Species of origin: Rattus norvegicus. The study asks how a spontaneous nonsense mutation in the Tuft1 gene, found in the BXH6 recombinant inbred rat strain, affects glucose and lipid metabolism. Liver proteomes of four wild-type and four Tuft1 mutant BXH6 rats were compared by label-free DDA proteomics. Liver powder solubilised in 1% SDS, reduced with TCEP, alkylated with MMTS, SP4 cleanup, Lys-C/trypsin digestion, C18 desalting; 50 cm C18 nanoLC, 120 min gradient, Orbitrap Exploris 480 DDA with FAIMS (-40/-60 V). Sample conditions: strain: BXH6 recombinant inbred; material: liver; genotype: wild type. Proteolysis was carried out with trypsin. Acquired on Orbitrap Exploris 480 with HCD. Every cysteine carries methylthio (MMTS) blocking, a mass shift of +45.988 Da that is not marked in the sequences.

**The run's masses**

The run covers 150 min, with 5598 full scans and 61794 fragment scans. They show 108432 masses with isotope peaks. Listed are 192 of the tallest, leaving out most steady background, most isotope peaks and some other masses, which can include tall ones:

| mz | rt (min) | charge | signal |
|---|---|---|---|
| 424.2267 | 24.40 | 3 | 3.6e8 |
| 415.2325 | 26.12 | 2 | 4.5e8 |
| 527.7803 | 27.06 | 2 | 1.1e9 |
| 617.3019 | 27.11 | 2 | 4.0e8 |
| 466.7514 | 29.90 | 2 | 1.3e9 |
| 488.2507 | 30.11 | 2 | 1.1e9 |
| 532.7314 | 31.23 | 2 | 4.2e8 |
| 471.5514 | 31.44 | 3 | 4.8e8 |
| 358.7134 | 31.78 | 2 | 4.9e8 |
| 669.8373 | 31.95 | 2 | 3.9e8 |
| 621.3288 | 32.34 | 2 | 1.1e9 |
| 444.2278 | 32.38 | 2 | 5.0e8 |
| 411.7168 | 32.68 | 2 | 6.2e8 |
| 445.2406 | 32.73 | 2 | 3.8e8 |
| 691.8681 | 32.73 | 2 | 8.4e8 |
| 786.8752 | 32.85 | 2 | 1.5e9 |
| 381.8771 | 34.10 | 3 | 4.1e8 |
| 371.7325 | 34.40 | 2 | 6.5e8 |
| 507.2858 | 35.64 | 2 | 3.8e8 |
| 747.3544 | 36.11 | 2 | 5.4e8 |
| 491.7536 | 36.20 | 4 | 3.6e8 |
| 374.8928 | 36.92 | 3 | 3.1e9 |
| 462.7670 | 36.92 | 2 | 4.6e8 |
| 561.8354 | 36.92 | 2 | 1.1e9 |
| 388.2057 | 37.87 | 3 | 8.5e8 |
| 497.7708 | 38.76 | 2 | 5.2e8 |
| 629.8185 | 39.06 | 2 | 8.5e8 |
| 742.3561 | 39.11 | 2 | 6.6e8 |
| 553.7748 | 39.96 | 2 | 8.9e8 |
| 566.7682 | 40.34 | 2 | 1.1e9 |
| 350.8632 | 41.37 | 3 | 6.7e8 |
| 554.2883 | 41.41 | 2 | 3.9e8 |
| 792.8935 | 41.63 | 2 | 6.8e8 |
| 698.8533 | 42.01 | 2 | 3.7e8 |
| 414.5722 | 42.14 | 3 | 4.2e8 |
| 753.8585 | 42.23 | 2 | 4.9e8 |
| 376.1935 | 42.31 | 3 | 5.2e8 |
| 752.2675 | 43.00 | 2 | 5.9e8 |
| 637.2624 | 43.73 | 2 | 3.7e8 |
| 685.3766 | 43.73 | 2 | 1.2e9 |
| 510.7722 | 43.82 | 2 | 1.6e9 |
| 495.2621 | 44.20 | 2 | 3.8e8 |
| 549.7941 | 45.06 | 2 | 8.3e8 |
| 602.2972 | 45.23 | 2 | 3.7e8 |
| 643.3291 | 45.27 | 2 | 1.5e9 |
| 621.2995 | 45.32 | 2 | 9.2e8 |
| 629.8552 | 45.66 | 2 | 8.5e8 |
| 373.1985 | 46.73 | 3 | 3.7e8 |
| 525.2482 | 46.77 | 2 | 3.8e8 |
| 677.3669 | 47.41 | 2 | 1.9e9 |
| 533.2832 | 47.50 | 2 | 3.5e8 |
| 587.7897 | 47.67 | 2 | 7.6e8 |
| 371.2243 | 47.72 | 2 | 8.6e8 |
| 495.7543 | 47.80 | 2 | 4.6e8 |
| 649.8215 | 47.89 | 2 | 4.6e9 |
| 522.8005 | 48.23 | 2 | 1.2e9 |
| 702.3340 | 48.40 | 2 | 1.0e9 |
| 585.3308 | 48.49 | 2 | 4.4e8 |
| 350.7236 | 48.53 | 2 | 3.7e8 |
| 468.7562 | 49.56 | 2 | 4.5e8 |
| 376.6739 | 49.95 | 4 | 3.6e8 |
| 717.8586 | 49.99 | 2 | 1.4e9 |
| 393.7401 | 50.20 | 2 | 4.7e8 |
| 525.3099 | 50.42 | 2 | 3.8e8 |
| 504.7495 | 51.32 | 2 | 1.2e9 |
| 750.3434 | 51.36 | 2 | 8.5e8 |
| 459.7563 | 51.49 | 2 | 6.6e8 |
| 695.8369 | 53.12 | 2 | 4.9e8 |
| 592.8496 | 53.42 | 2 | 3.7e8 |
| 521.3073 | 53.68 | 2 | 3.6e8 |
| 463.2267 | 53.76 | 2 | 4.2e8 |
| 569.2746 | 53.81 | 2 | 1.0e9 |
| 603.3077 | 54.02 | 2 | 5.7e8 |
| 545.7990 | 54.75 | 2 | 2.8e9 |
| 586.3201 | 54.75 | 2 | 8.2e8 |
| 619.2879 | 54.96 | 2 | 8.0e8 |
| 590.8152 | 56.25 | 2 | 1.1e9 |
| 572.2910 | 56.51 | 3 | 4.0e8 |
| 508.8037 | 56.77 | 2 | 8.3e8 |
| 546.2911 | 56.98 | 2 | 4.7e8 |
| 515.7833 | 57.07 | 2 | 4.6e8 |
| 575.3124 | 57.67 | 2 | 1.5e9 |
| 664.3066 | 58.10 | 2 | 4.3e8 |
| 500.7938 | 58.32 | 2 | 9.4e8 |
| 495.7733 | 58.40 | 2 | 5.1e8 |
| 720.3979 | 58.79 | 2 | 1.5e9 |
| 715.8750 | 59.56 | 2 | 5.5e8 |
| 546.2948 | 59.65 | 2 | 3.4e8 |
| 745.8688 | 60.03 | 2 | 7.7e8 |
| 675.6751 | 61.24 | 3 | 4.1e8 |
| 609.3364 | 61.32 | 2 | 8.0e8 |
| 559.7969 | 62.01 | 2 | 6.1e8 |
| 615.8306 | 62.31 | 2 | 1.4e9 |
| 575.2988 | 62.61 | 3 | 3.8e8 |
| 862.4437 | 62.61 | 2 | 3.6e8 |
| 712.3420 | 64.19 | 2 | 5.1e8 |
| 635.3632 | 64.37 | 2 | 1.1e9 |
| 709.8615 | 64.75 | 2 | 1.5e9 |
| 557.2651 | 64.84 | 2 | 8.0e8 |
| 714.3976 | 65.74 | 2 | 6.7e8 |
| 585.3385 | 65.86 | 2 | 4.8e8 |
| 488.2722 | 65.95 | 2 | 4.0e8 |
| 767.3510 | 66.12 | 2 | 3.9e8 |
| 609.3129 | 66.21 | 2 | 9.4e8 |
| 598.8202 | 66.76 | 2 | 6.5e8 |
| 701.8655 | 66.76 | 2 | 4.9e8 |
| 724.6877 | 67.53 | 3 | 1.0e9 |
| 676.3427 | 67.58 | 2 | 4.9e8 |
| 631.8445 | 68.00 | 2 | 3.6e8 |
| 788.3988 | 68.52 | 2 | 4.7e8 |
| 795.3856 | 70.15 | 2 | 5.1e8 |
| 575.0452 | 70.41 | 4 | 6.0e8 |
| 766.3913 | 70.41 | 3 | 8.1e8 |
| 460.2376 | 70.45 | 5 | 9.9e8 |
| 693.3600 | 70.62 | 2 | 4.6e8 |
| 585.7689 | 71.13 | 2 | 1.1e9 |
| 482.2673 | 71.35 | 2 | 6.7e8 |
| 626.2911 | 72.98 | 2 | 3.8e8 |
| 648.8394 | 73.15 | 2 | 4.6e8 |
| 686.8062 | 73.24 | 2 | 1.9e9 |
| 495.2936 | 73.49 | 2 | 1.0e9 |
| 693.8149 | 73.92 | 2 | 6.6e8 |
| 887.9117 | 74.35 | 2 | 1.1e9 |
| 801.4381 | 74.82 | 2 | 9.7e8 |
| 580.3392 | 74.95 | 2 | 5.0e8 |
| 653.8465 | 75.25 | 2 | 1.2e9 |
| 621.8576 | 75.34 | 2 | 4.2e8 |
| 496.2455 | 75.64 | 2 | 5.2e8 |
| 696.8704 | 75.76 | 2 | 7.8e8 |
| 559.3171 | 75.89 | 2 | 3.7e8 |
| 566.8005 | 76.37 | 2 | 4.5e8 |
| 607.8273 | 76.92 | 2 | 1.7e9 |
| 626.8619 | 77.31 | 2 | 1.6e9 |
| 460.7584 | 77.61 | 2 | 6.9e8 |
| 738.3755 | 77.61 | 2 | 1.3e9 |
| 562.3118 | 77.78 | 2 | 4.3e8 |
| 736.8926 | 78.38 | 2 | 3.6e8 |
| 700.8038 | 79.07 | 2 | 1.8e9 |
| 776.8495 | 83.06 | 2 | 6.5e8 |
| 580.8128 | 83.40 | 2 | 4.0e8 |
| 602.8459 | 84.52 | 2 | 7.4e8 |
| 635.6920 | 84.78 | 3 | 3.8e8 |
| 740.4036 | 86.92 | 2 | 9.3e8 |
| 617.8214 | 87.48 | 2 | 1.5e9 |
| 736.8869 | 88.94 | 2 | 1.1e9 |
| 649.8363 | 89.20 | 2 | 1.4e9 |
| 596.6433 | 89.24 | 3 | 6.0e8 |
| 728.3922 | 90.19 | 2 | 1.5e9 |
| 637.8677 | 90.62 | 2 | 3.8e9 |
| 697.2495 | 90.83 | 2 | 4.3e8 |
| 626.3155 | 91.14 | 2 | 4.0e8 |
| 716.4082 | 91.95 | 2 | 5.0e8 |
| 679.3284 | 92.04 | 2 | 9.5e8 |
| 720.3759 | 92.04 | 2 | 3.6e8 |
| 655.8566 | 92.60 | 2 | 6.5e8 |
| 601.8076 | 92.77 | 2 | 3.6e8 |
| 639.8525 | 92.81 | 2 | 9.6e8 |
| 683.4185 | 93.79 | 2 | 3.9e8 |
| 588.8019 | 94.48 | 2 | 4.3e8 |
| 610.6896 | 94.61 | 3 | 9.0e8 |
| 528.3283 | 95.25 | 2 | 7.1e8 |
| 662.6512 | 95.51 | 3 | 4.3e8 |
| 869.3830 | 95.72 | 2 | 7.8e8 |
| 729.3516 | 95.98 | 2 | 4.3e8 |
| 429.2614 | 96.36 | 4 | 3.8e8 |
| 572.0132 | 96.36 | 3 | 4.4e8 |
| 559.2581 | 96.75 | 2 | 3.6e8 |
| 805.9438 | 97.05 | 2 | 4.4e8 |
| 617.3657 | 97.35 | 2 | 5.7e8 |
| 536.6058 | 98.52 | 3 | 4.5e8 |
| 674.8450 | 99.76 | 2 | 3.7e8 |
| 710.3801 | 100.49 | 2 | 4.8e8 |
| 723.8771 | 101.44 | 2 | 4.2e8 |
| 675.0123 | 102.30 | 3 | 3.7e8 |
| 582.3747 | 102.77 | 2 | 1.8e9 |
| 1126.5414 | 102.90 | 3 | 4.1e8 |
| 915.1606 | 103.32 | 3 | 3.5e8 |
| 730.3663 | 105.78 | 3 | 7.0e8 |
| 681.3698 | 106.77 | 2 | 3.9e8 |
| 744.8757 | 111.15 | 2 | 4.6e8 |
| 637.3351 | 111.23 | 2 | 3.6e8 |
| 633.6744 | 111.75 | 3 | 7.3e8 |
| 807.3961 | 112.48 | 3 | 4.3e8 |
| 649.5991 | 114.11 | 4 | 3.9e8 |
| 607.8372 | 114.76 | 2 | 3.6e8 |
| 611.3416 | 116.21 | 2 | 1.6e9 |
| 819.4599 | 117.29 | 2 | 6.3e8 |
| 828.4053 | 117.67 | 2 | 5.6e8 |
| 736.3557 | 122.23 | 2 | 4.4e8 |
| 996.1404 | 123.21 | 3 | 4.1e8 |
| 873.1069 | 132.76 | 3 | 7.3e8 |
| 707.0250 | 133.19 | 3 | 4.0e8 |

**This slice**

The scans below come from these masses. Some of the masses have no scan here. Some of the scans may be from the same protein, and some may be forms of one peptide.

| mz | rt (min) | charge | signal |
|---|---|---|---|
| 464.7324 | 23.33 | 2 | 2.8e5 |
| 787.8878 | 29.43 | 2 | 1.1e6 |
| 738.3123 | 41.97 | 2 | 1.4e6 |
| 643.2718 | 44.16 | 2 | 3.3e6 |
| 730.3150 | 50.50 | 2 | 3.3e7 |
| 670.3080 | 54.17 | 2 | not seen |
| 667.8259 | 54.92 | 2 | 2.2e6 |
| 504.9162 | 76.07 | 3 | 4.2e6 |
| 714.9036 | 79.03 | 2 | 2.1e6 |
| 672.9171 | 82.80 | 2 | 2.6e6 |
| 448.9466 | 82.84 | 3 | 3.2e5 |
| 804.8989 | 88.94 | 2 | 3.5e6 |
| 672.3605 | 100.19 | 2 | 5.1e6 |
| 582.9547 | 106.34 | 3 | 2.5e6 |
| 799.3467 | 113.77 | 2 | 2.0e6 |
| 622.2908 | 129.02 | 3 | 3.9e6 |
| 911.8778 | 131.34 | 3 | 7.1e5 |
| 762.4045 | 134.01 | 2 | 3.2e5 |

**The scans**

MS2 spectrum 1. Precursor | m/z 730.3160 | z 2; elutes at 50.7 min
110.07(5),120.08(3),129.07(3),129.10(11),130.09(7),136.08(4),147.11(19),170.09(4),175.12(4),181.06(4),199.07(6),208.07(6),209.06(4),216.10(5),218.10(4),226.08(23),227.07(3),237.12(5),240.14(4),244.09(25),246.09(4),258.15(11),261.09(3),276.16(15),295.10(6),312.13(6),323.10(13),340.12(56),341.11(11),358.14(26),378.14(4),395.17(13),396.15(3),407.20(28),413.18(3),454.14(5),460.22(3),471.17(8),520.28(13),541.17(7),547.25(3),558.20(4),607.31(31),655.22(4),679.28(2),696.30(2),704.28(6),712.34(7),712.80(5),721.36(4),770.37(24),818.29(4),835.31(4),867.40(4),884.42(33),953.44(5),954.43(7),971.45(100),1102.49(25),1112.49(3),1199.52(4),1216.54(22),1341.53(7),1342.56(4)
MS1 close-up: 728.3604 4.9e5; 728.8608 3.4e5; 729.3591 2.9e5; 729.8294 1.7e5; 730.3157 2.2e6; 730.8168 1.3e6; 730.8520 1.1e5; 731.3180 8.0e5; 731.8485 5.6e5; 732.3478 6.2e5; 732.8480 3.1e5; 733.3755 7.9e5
Possible peptides:
  ENNMSNYSLMEK (prob. 0.99)
Source protein: Sulfotransferase 2A2 (Sult2a2, P50235)
Annotation: 129.10 = y1-H2O, 130.09 = y1-NH3, 136.08 = Imm-Y, 147.11 = y1, 216.10 = a2, 218.10 = internal NM-CO, 226.08 = b2-H2O, 227.07 = b2-NH3, 244.09 = b2, 246.09 = internal NM, 258.15 = y2-H2O, 261.09 = internal ME, 276.16 = y2, 340.12 = b3-H2O, 341.11 = b3-NH3, 358.14 = b3, 407.20 = y3, 471.17 = b4-H2O, 520.28 = y4, 558.20 = b5-H2O, 607.31 = y5, 770.37 = y6, 835.31 = b7-H2O, 867.40 = y7-NH3, 884.42 = y7, 953.44 = y8-H2O, 954.43 = y8-NH3, 971.45 = y8, 1102.49 = y9, 1216.54 = y10

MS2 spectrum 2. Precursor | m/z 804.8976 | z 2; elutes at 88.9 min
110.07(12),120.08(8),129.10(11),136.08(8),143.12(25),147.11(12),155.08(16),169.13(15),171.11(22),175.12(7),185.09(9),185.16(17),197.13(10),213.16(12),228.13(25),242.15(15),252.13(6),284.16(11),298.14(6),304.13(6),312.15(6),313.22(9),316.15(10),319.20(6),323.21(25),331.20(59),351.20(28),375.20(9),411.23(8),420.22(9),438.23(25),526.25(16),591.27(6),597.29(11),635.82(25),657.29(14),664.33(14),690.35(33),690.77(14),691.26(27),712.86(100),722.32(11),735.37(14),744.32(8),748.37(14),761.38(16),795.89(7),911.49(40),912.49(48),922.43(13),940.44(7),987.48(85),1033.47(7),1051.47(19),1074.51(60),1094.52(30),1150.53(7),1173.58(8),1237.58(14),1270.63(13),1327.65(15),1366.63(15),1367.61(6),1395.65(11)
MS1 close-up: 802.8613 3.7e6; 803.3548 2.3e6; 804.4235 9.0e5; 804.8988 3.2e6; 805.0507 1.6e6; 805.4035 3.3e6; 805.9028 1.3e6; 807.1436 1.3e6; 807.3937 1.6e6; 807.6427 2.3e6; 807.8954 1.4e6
Possible peptides:
  (+42.01)-AAPGPVSPEAPFDPSK (prob. 0.99)
Source protein: HIG1 domain family, member 2A (Higd2a, F7FGX2)
Annotation: 120.08 = Imm-F, 129.10 = y1-H2O, 147.11 = y1, 155.08 = internal PG, 169.13 = internal PV-CO, 185.09 = b2, 197.13 = internal PV, 252.13 = internal PGP, 284.16 = internal PVS, 298.14 = internal PEA, 331.20 = y3, 351.20 = internal PGPV, 438.23 = internal PGPVS, 635.82 = y12++, 657.29 = internal PEAPFD, 664.33 = y13++, 690.35 = y6, 712.86 = y14++, 748.37 = y15++, 761.38 = y7, 795.89 = prec-H2O++, 987.48 = y9, 1074.51 = y10, 1173.58 = y11, 1270.63 = y12, 1327.65 = y13

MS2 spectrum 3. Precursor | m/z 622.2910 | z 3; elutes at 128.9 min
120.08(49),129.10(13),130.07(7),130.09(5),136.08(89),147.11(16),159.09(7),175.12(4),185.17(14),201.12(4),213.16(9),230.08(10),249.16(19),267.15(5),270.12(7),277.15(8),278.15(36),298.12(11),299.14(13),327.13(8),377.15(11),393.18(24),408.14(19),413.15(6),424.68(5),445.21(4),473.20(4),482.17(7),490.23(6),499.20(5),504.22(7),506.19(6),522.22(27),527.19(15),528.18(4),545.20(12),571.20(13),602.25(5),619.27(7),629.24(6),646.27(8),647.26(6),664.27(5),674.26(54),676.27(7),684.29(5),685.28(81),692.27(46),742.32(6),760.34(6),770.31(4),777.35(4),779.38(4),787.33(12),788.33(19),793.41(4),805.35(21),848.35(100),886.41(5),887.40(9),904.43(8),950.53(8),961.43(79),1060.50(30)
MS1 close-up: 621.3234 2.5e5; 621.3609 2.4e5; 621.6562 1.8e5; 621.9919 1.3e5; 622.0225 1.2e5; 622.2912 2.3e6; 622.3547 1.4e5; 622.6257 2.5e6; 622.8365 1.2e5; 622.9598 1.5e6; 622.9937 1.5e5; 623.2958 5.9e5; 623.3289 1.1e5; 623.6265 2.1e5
Possible peptides:
  EWDNFLVLYYEDMK (prob. 0.99)
Source protein: Sulfotransferase 2A2 (Sult2a2, P50235)
Annotation: 120.08 = Imm-F, 129.10 = y1-H2O, 130.09 = y1-NH3, 136.08 = Imm-Y, 147.11 = y1, 159.09 = Imm-W, 185.17 = internal LV-CO, 213.16 = internal LV, 230.08 = internal DN, 249.16 = internal LY-CO, 277.15 = internal LY, 278.15 = y2, 298.12 = b2-H2O, 299.14 = internal YY-CO, 327.13 = internal YY, 377.15 = internal DNF, 393.18 = y3, 408.14 = internal YED, 413.15 = b3-H2O, 424.68 = y6++, 504.22 = y4-H2O, 522.22 = y4, 527.19 = b4-H2O, 545.20 = b4, 571.20 = internal YYED, 664.27 = a5, 674.26 = b5-H2O, 685.28 = y5, 692.27 = b5, 777.35 = a6, 787.33 = b6-H2O, 805.35 = b6, 848.35 = y6, 886.41 = b7-H2O, 887.40 = b7-NH3, 904.43 = b7, 961.43 = y7, 1060.50 = y8

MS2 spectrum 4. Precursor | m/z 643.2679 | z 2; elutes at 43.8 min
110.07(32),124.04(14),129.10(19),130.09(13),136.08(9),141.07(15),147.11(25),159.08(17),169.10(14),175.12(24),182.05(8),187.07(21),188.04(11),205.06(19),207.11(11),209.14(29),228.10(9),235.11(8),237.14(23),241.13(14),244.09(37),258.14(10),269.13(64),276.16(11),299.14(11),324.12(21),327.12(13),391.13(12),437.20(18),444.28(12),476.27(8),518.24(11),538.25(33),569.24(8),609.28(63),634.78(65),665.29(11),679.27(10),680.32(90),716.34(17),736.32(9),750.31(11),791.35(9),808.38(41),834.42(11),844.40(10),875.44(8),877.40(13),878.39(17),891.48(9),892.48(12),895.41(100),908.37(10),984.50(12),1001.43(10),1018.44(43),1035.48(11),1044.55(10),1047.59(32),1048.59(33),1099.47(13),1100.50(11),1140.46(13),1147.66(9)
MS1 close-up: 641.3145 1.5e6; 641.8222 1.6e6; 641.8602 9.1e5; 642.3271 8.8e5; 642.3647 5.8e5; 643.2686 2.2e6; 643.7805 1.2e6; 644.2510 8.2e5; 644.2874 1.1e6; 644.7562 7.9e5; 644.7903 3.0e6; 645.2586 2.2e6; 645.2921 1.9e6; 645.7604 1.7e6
Possible peptides:
  GEGM(+15.99)SQAATICR (prob. 0.99)
Source protein: Fumarylacetoacetase (Fah, P25093)
Annotation: 159.08 = a2, 175.12 = y1, 187.07 = b2, 205.06 = internal GM(+15.99), 244.09 = b3, 324.12 = y2, 391.13 = b4, 437.20 = y3, 538.25 = y4, 609.28 = y5, 680.32 = y6, 791.35 = y7-NH3, 808.38 = y7, 877.40 = y8-H2O, 878.39 = y8-NH3, 895.41 = y8, 1035.48 = y10-CH4SO, 1099.47 = y10

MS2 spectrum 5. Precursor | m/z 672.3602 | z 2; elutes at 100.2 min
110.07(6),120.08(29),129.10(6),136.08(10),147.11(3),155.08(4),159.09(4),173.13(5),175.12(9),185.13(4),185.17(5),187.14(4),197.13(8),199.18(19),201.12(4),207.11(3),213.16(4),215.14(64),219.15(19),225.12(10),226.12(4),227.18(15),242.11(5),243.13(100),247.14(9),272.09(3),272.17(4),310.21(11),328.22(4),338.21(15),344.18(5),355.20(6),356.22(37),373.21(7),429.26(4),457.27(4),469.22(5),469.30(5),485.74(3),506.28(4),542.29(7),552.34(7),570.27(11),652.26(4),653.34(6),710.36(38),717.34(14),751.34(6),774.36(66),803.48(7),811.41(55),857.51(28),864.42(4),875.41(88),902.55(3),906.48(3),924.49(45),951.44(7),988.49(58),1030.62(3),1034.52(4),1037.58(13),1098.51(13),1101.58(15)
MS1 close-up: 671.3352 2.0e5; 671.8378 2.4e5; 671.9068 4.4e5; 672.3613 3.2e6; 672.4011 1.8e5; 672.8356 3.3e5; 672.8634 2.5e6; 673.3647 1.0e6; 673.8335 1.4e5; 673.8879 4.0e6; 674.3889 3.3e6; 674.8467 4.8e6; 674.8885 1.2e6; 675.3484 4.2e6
Possible peptides:
  ELILTGFTFM(+15.99)R (prob. 0.99)
Source protein: Sulfotransferase 2A2 (Sult2a2, P50235)
Annotation: 120.08 = Imm-F, 175.12 = y1, 199.18 = internal LI-CO, 215.14 = a2, 225.12 = b2-H2O, 227.18 = internal LI, 243.13 = b2, 328.22 = a3, 338.21 = b3-H2O, 356.22 = b3, 469.22 = y3, 469.30 = b4, 485.74 = y8-H2O++, 506.28 = y4-CH4SO, 542.29 = y9-H2O++, 552.34 = b5-H2O, 570.27 = y4, 653.34 = y5-CH4SO, 710.36 = y6-CH4SO, 717.34 = y5, 774.36 = y6, 811.41 = y7-CH4SO, 875.41 = y7, 924.49 = y8-CH4SO, 988.49 = y8, 1037.58 = y9-CH4SO, 1101.58 = y9

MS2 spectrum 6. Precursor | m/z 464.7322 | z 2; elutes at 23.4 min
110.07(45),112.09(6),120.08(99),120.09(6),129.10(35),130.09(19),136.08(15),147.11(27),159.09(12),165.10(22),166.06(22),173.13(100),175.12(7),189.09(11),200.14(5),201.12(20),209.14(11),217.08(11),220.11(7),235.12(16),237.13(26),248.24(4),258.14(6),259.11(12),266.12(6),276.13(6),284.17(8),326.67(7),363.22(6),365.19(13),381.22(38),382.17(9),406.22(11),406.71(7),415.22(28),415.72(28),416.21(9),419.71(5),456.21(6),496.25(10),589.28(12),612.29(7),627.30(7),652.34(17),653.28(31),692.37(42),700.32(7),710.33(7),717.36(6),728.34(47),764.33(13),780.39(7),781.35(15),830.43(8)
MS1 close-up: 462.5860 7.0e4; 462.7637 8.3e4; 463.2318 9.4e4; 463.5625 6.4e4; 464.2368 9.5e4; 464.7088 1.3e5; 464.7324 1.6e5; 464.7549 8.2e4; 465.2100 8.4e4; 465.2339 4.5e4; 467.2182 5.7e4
Possible peptides:
  SLTMDPHK (prob. 0.99)
Source protein: MTSS I-BAR domain containing 1 (Mtss1, A0ABK0LKU5)
Annotation: 110.07 = Imm-H, 129.10 = y1-H2O, 130.09 = y1-NH3, 147.11 = y1, 173.13 = a2, 201.12 = b2, 284.17 = y2, 381.22 = y3, 496.25 = y4, 627.30 = y5, 710.33 = y6-H2O, 728.34 = y6

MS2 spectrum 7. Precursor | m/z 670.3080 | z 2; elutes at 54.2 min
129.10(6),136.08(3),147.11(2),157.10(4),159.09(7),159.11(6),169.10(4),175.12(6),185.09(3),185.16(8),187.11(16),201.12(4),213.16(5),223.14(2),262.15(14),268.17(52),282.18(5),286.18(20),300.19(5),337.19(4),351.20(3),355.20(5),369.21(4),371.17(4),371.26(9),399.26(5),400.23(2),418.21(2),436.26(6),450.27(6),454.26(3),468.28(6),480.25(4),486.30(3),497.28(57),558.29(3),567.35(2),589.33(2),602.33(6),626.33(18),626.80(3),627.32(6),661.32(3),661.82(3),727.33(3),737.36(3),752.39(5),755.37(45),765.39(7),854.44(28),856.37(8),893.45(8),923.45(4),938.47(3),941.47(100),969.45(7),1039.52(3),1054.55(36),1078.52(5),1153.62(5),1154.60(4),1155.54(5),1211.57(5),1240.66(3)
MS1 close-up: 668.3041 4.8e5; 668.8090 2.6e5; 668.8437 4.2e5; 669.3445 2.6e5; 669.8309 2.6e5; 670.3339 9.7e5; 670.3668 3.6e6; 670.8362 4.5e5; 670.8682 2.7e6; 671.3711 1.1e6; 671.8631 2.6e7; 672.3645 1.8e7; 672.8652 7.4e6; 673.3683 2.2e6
Possible peptides:
  SPWIETGSGYDK (prob. 0.90)
Source protein: Sulfotransferase 2A2 (Sult2a2, P50235)
Annotation: 129.10 = y1-H2O, 136.08 = Imm-Y, 147.11 = y1, 157.10 = a2, 159.09 = Imm-W, 185.09 = b2, 371.17 = b3, 626.80 = y11++, 727.33 = y7, 856.37 = y8, 969.45 = y9, 1155.54 = y10

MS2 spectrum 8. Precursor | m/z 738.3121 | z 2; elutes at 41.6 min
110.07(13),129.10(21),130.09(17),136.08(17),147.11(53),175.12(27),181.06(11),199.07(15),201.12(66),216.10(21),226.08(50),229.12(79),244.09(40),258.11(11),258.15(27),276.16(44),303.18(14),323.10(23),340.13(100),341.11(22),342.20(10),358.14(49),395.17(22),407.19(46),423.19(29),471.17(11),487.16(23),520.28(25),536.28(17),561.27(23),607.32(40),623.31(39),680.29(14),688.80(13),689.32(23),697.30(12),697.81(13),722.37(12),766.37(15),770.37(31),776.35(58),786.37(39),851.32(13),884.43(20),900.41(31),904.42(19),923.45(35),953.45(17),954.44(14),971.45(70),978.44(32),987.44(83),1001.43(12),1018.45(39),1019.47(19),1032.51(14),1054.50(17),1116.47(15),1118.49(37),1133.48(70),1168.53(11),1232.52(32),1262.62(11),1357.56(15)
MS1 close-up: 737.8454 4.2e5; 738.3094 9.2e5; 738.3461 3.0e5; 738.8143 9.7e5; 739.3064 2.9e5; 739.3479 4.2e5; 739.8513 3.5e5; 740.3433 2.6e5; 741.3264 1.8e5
Against scan 1, the neutral mass is about 15.99 Da heavier. The peaks in common include that scan's b2, b3, y1 and y2. Moved by the same mass: scan 1's y3 to 423.19, y4 to 536.28, y5 to 623.31, y6 to 786.37, y7 to 900.41.
Possible peptides:
  ENNMSNYSLM(+15.99)EK (prob. 0.95)
Source protein: Sulfotransferase 2A2 (Sult2a2, P50235)
Annotation: 129.10 = y1-H2O, 130.09 = y1-NH3, 136.08 = Imm-Y, 147.11 = y1, 201.12 = internal SL, 216.10 = a2, 226.08 = b2-H2O, 244.09 = b2, 258.15 = y2-H2O, 276.16 = y2, 340.13 = b3-H2O, 341.11 = b3-NH3, 358.14 = b3, 423.19 = y3, 471.17 = b4-H2O, 536.28 = y4, 623.31 = y5, 722.37 = y6-CH4SO, 786.37 = y6, 900.41 = y7, 923.45 = y8-CH4SO, 987.44 = y8, 1118.49 = y9, 1168.53 = y10-CH4SO, 1232.52 = y10

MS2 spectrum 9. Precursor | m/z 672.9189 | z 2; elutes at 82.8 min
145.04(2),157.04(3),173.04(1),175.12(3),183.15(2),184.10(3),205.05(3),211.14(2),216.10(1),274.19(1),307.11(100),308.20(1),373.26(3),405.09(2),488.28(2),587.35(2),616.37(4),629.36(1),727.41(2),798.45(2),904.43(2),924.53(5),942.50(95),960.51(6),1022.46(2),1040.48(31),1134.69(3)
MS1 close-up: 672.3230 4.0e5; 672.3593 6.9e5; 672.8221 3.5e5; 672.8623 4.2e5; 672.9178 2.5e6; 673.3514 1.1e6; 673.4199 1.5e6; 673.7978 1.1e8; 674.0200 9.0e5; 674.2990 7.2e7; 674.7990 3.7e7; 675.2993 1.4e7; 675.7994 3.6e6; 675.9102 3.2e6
Possible peptides:
  LPPIPVVPVSAQK (prob. 0.90)
Source protein: Mitochondrial import receptor subunit TOM34 (Tomm34, Q3KRD5)
Annotation: 183.15 = a2, 211.14 = b2, 308.20 = b3, 616.37 = y12++, 629.36 = y6, 1134.69 = y11

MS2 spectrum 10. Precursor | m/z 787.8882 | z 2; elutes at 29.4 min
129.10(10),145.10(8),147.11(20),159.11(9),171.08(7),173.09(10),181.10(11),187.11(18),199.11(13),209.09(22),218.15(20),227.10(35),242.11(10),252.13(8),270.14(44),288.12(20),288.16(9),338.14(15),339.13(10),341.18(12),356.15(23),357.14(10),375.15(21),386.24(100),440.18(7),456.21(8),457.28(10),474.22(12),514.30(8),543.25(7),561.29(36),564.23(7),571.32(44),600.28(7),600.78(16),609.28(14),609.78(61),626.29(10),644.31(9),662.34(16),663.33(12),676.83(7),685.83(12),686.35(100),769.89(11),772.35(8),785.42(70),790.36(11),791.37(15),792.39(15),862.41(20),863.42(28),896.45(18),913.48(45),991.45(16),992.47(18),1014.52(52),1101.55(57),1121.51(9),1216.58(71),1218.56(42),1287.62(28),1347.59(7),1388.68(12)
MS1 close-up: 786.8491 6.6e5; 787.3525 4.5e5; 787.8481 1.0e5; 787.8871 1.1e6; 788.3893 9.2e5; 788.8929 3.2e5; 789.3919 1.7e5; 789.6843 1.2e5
Possible peptides:
  VSTADSTQVDGGAPAAK (prob. 0.99)
Source protein: Band 4.1-like protein 1 (Epb41l1, Q9WTP0)
Annotation: 129.10 = y1-H2O, 145.10 = internal TA-CO, 147.11 = y1, 159.11 = a2, 173.09 = internal TA, 187.11 = b2, 218.15 = y2, 270.14 = b3-H2O, 288.12 = internal TAD, 288.16 = b3, 341.18 = b4-H2O, 375.15 = internal STAD, 386.24 = y4, 456.21 = b5-H2O, 457.28 = y5, 474.22 = b5, 514.30 = y6, 543.25 = b6-H2O, 571.32 = y7, 600.28 = y13-NH3++, 644.31 = y14++, 685.83 = y15-H2O++, 686.35 = y8, 772.35 = b8-H2O, 785.42 = y9, 790.36 = b8, 896.45 = y10-NH3, 913.48 = y10, 1014.52 = y11, 1101.55 = y12, 1216.58 = y13, 1287.62 = y14, 1388.68 = y15
Likely also present: EPEPEEAETPSTEK/2 at m/z 786.85, with 227.10 = b2, 356.15 = b3, 561.29 = y5, 662.34 = y6, 862.41 = y8, 991.45 = y9

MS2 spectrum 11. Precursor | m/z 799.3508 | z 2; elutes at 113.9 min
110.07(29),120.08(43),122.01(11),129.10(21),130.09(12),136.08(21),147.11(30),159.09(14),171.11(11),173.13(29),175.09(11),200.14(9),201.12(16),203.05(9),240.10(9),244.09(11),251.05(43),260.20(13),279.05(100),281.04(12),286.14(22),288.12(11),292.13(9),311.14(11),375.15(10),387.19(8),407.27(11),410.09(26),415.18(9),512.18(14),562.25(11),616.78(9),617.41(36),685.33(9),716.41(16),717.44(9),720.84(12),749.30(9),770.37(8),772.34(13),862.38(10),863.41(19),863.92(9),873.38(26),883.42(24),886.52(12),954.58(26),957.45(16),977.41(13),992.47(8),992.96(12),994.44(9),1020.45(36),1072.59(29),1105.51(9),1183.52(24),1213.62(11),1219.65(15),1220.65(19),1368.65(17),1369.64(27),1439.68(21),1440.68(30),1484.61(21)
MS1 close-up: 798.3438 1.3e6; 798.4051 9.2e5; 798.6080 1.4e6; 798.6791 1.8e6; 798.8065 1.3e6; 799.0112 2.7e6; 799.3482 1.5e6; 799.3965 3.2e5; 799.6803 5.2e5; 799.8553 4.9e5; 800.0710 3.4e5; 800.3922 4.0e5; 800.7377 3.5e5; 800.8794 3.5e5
Possible peptides:
  IGDEYFTFITDCK (prob. 0.99)
Source protein: T-complex protein 1 subunit gamma (Cct3, Q6P502)
Annotation: 120.08 = Imm-F, 129.10 = y1-H2O, 130.09 = y1-NH3, 136.08 = Imm-Y, 147.11 = y1, 171.11 = b2, 286.14 = b3, 387.19 = a4, 415.18 = b4, 512.18 = y4, 772.34 = y6, 873.38 = y7, 1020.45 = y8, 1183.52 = y9, 1484.61 = y12

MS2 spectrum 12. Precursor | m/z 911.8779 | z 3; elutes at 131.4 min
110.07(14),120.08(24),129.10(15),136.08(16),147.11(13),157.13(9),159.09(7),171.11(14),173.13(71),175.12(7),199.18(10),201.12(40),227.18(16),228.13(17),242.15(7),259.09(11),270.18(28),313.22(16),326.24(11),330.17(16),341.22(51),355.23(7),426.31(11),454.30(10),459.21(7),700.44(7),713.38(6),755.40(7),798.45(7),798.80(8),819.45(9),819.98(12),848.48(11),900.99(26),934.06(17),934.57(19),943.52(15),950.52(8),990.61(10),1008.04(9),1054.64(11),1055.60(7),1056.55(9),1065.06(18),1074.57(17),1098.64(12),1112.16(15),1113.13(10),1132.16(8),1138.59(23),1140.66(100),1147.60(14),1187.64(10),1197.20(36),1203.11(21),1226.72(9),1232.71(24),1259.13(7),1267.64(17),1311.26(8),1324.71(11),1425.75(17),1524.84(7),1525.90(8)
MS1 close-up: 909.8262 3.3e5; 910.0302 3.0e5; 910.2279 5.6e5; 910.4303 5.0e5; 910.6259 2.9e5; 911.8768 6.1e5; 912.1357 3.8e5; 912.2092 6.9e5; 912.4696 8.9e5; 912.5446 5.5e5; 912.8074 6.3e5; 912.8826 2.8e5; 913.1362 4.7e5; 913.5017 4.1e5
Possible peptides:
  IGVAIGDQILDLSVIKHLFTGPVLSK (prob. 0.90)
Source protein: Fumarylacetoacetase (Fah, P25093)
Annotation: 110.07 = Imm-H, 120.08 = Imm-F, 129.10 = y1-H2O, 147.11 = y1, 171.11 = b2, 173.13 = internal LS-CO, 199.18 = internal IL-CO, 201.12 = internal LS, 227.18 = internal IL, 228.13 = internal GVA, 242.15 = internal QI, 270.18 = b3, 313.22 = a4, 341.22 = b4, 355.23 = internal QIL, 426.31 = a5, 454.30 = b5, 819.98 = y15++, 848.48 = y8, 934.06 = y17++, 934.57 = b18-H2O++, 990.61 = y18++, 1054.64 = y19++, 1098.64 = y10, 1112.16 = y20++, 1132.16 = y21-NH3++, 1140.66 = y21++, 1197.20 = y22++, 1226.72 = y11, 1232.71 = y23++, 1525.90 = y14

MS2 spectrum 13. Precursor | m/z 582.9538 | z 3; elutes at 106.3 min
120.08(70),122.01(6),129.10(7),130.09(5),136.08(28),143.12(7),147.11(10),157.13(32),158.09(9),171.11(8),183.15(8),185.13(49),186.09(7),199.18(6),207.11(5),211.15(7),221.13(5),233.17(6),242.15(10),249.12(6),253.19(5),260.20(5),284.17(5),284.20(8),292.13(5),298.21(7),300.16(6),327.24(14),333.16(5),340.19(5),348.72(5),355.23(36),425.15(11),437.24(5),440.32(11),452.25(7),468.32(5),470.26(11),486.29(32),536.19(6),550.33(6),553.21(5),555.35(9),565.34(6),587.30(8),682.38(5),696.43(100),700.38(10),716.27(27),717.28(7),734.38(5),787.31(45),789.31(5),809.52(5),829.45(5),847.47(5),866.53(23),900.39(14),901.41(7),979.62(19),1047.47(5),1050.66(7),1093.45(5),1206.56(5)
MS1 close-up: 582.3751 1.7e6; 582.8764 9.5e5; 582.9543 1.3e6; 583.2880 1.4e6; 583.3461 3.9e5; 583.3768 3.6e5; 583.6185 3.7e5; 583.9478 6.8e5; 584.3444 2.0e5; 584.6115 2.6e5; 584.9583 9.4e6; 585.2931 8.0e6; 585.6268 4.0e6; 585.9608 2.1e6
Possible peptides:
  LALTTAEFLAYQCEK (prob. 0.99)
Source protein: V-type proton ATPase subunit B, brain isoform (Atp6v1b2, P62815)
Annotation: 120.08 = Imm-F, 129.10 = y1-H2O, 130.09 = y1-NH3, 136.08 = Imm-Y, 147.11 = y1, 157.13 = a2, 185.13 = b2, 292.13 = internal YQ, 298.21 = b3, 425.15 = y3, 553.21 = y4, 682.38 = b7-H2O, 716.27 = y5, 787.31 = y6, 829.45 = b8-H2O, 900.39 = y7, 1047.47 = y8
Likely also present: IALGIPLPEIK/2 at m/z 582.38, with 260.20 = y2, 355.23 = b4, 486.29 = y4, 696.43 = y6, 866.53 = y8, 979.62 = y9, 1050.66 = y10

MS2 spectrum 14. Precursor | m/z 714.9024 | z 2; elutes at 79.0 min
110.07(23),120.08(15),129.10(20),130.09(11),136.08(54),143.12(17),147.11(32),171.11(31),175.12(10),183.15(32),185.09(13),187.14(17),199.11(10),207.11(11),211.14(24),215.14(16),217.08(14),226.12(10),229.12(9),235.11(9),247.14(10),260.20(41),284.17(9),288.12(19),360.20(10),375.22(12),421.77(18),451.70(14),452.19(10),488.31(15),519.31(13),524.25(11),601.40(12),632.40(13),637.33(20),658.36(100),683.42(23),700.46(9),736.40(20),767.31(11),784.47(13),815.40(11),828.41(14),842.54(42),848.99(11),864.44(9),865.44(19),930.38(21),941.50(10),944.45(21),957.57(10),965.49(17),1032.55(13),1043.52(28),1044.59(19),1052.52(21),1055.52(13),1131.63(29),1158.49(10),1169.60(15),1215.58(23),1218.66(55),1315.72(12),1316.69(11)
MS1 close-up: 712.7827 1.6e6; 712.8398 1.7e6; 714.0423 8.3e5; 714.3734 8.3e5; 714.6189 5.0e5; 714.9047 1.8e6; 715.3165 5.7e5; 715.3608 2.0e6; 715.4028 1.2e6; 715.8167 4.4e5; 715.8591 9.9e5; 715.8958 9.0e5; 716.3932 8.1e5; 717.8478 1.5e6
Possible peptides:
  LPSSSEQVILDLK (prob. 0.99)
Source protein: MTSS I-BAR domain containing 1 (Mtss1, A0ABK0LKU5)
Annotation: 129.10 = y1-H2O, 130.09 = y1-NH3, 147.11 = y1, 183.15 = a2, 211.14 = b2, 260.20 = y2, 375.22 = y3, 488.31 = y4, 601.40 = y5, 658.36 = y12++, 700.46 = y6, 828.41 = b8, 941.50 = b9, 957.57 = y8, 1044.59 = y9, 1131.63 = y10, 1169.60 = b11, 1218.66 = y11, 1315.72 = y12

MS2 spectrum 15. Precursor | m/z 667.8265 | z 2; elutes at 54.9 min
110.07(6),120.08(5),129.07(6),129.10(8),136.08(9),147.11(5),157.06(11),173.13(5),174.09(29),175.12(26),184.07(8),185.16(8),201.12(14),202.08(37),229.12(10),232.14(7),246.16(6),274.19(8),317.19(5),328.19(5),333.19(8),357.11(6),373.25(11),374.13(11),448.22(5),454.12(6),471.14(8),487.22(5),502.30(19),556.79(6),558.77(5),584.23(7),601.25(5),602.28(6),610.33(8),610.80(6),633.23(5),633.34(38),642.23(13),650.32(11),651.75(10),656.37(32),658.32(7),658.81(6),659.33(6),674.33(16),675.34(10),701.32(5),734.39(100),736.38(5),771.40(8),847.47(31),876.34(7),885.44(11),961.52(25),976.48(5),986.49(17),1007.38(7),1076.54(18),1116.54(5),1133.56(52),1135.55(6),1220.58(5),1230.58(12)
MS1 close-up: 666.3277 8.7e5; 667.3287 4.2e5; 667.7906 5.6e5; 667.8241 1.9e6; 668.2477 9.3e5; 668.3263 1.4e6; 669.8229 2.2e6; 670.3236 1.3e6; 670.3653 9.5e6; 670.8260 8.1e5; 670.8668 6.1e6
Possible peptides:
  NSGDNLTMEVVR (prob. 0.99)
Source protein: Integral membrane transport protein UST5r (Ust5r, A0A9K3Y8C4)
Annotation: 174.09 = a2, 175.12 = y1, 184.07 = b2-H2O, 201.12 = internal EV-CO, 202.08 = b2, 229.12 = internal EV, 274.19 = y2, 328.19 = internal EVV, 357.11 = b4-NH3, 373.25 = y3, 374.13 = b4, 471.14 = b5-NH3, 502.30 = y4, 558.77 = y10-NH3++, 584.23 = b6-NH3, 601.25 = b6, 602.28 = y11-NH3++, 610.80 = y11++, 633.34 = y5, 658.81 = prec-H2O++, 734.39 = y6, 847.47 = y7, 961.52 = y8, 1076.54 = y9, 1116.54 = y10-NH3, 1133.56 = y10, 1220.58 = y11

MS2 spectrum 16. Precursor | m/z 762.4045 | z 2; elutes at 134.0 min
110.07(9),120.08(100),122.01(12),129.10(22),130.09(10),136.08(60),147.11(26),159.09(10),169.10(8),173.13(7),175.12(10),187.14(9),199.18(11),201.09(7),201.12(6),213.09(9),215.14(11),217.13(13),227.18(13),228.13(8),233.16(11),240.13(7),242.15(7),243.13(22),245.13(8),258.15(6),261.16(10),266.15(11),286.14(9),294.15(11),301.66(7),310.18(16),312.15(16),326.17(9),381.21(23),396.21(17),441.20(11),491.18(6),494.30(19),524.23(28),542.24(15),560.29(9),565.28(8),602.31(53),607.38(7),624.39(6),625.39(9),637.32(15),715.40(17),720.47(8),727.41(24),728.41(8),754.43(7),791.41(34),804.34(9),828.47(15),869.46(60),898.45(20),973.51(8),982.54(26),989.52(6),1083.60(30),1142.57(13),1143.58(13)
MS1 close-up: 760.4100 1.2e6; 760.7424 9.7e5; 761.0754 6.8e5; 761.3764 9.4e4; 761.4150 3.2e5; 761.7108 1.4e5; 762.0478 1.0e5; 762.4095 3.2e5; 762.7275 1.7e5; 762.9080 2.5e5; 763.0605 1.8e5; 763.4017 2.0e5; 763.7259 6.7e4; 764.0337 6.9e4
Possible peptides:
  (-17.03)-QSLETICLLLAYK (prob. 0.90)
Source protein: Serine/threonine-protein phosphatase PP1-gamma catalytic subunit (Ppp1cc, P63088) (or a close relative)
Annotation: 129.10 = y1-H2O, 130.09 = y1-NH3, 136.08 = Imm-Y, 147.11 = y1, 294.15 = b3-H2O, 310.18 = y2, 312.15 = b3, 381.21 = y3, 441.20 = b4, 494.30 = y4, 524.23 = b5-H2O, 542.24 = b5, 607.38 = y5, 637.32 = b6-H2O, 720.47 = y6, 804.34 = b7, 869.46 = y7, 982.54 = y8, 1083.60 = y9, 1143.58 = b10

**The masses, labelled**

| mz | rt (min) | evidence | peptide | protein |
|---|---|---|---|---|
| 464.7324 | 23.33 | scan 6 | SLTMDPHK | Mtss1 |
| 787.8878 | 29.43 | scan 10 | VSTADSTQVDGGAPAAK | Epb41l1 |
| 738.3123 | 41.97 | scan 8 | ENNMSNYSLM(+15.99)EK | Sult2a2 |
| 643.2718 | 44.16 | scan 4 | GEGM(+15.99)SQAATICR | Fah |
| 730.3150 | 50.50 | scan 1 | ENNMSNYSLMEK | Sult2a2 |
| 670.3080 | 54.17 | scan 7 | SPWIETGSGYDK | Sult2a2 |
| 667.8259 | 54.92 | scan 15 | NSGDNLTMEVVR | Ust5r |
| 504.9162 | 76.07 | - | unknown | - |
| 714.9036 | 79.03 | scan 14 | LPSSSEQVILDLK | Mtss1 |
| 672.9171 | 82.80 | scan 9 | LPPIPVVPVSAQK | Tomm34 |
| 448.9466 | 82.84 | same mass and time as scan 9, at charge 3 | LPPIPVVPVSAQK | Tomm34 |
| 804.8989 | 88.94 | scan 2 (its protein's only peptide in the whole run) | (+42.01)-AAPGPVSPEAPFDPSK | Higd2a (rests on one peptide) |
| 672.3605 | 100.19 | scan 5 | ELILTGFTFM(+15.99)R | Sult2a2 |
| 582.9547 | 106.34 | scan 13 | LALTTAEFLAYQCEK | Atp6v1b2 |
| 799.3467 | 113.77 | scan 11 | IGDEYFTFITDCK | Cct3 |
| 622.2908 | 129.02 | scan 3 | EWDNFLVLYYEDMK | Sult2a2 |
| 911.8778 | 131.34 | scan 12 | IGVAIGDQILDLSVIKHLFTGPVLSK | Fah |
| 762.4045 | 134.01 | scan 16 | (-17.03)-QSLETICLLLAYK | Ppp1cc (or a close relative) |

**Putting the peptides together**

- Scans 1, 3, 5, 7 and 8: 4 peptides of Sulfotransferase 2A2 (Sult2a2, P50235). These scans cover residues 75-86, 175-188 and 225-247 of its 285 residues.
- Scans 4 and 12: 2 peptides of Fumarylacetoacetase (Fah, P25093). These scans cover residues 32-57 and 305-316 of its 419 residues.
- Scans 6 and 14: 2 peptides of MTSS I-BAR domain containing 1 (Mtss1, A0ABK0LKU5). These scans cover residues 259-279 of its 826 residues.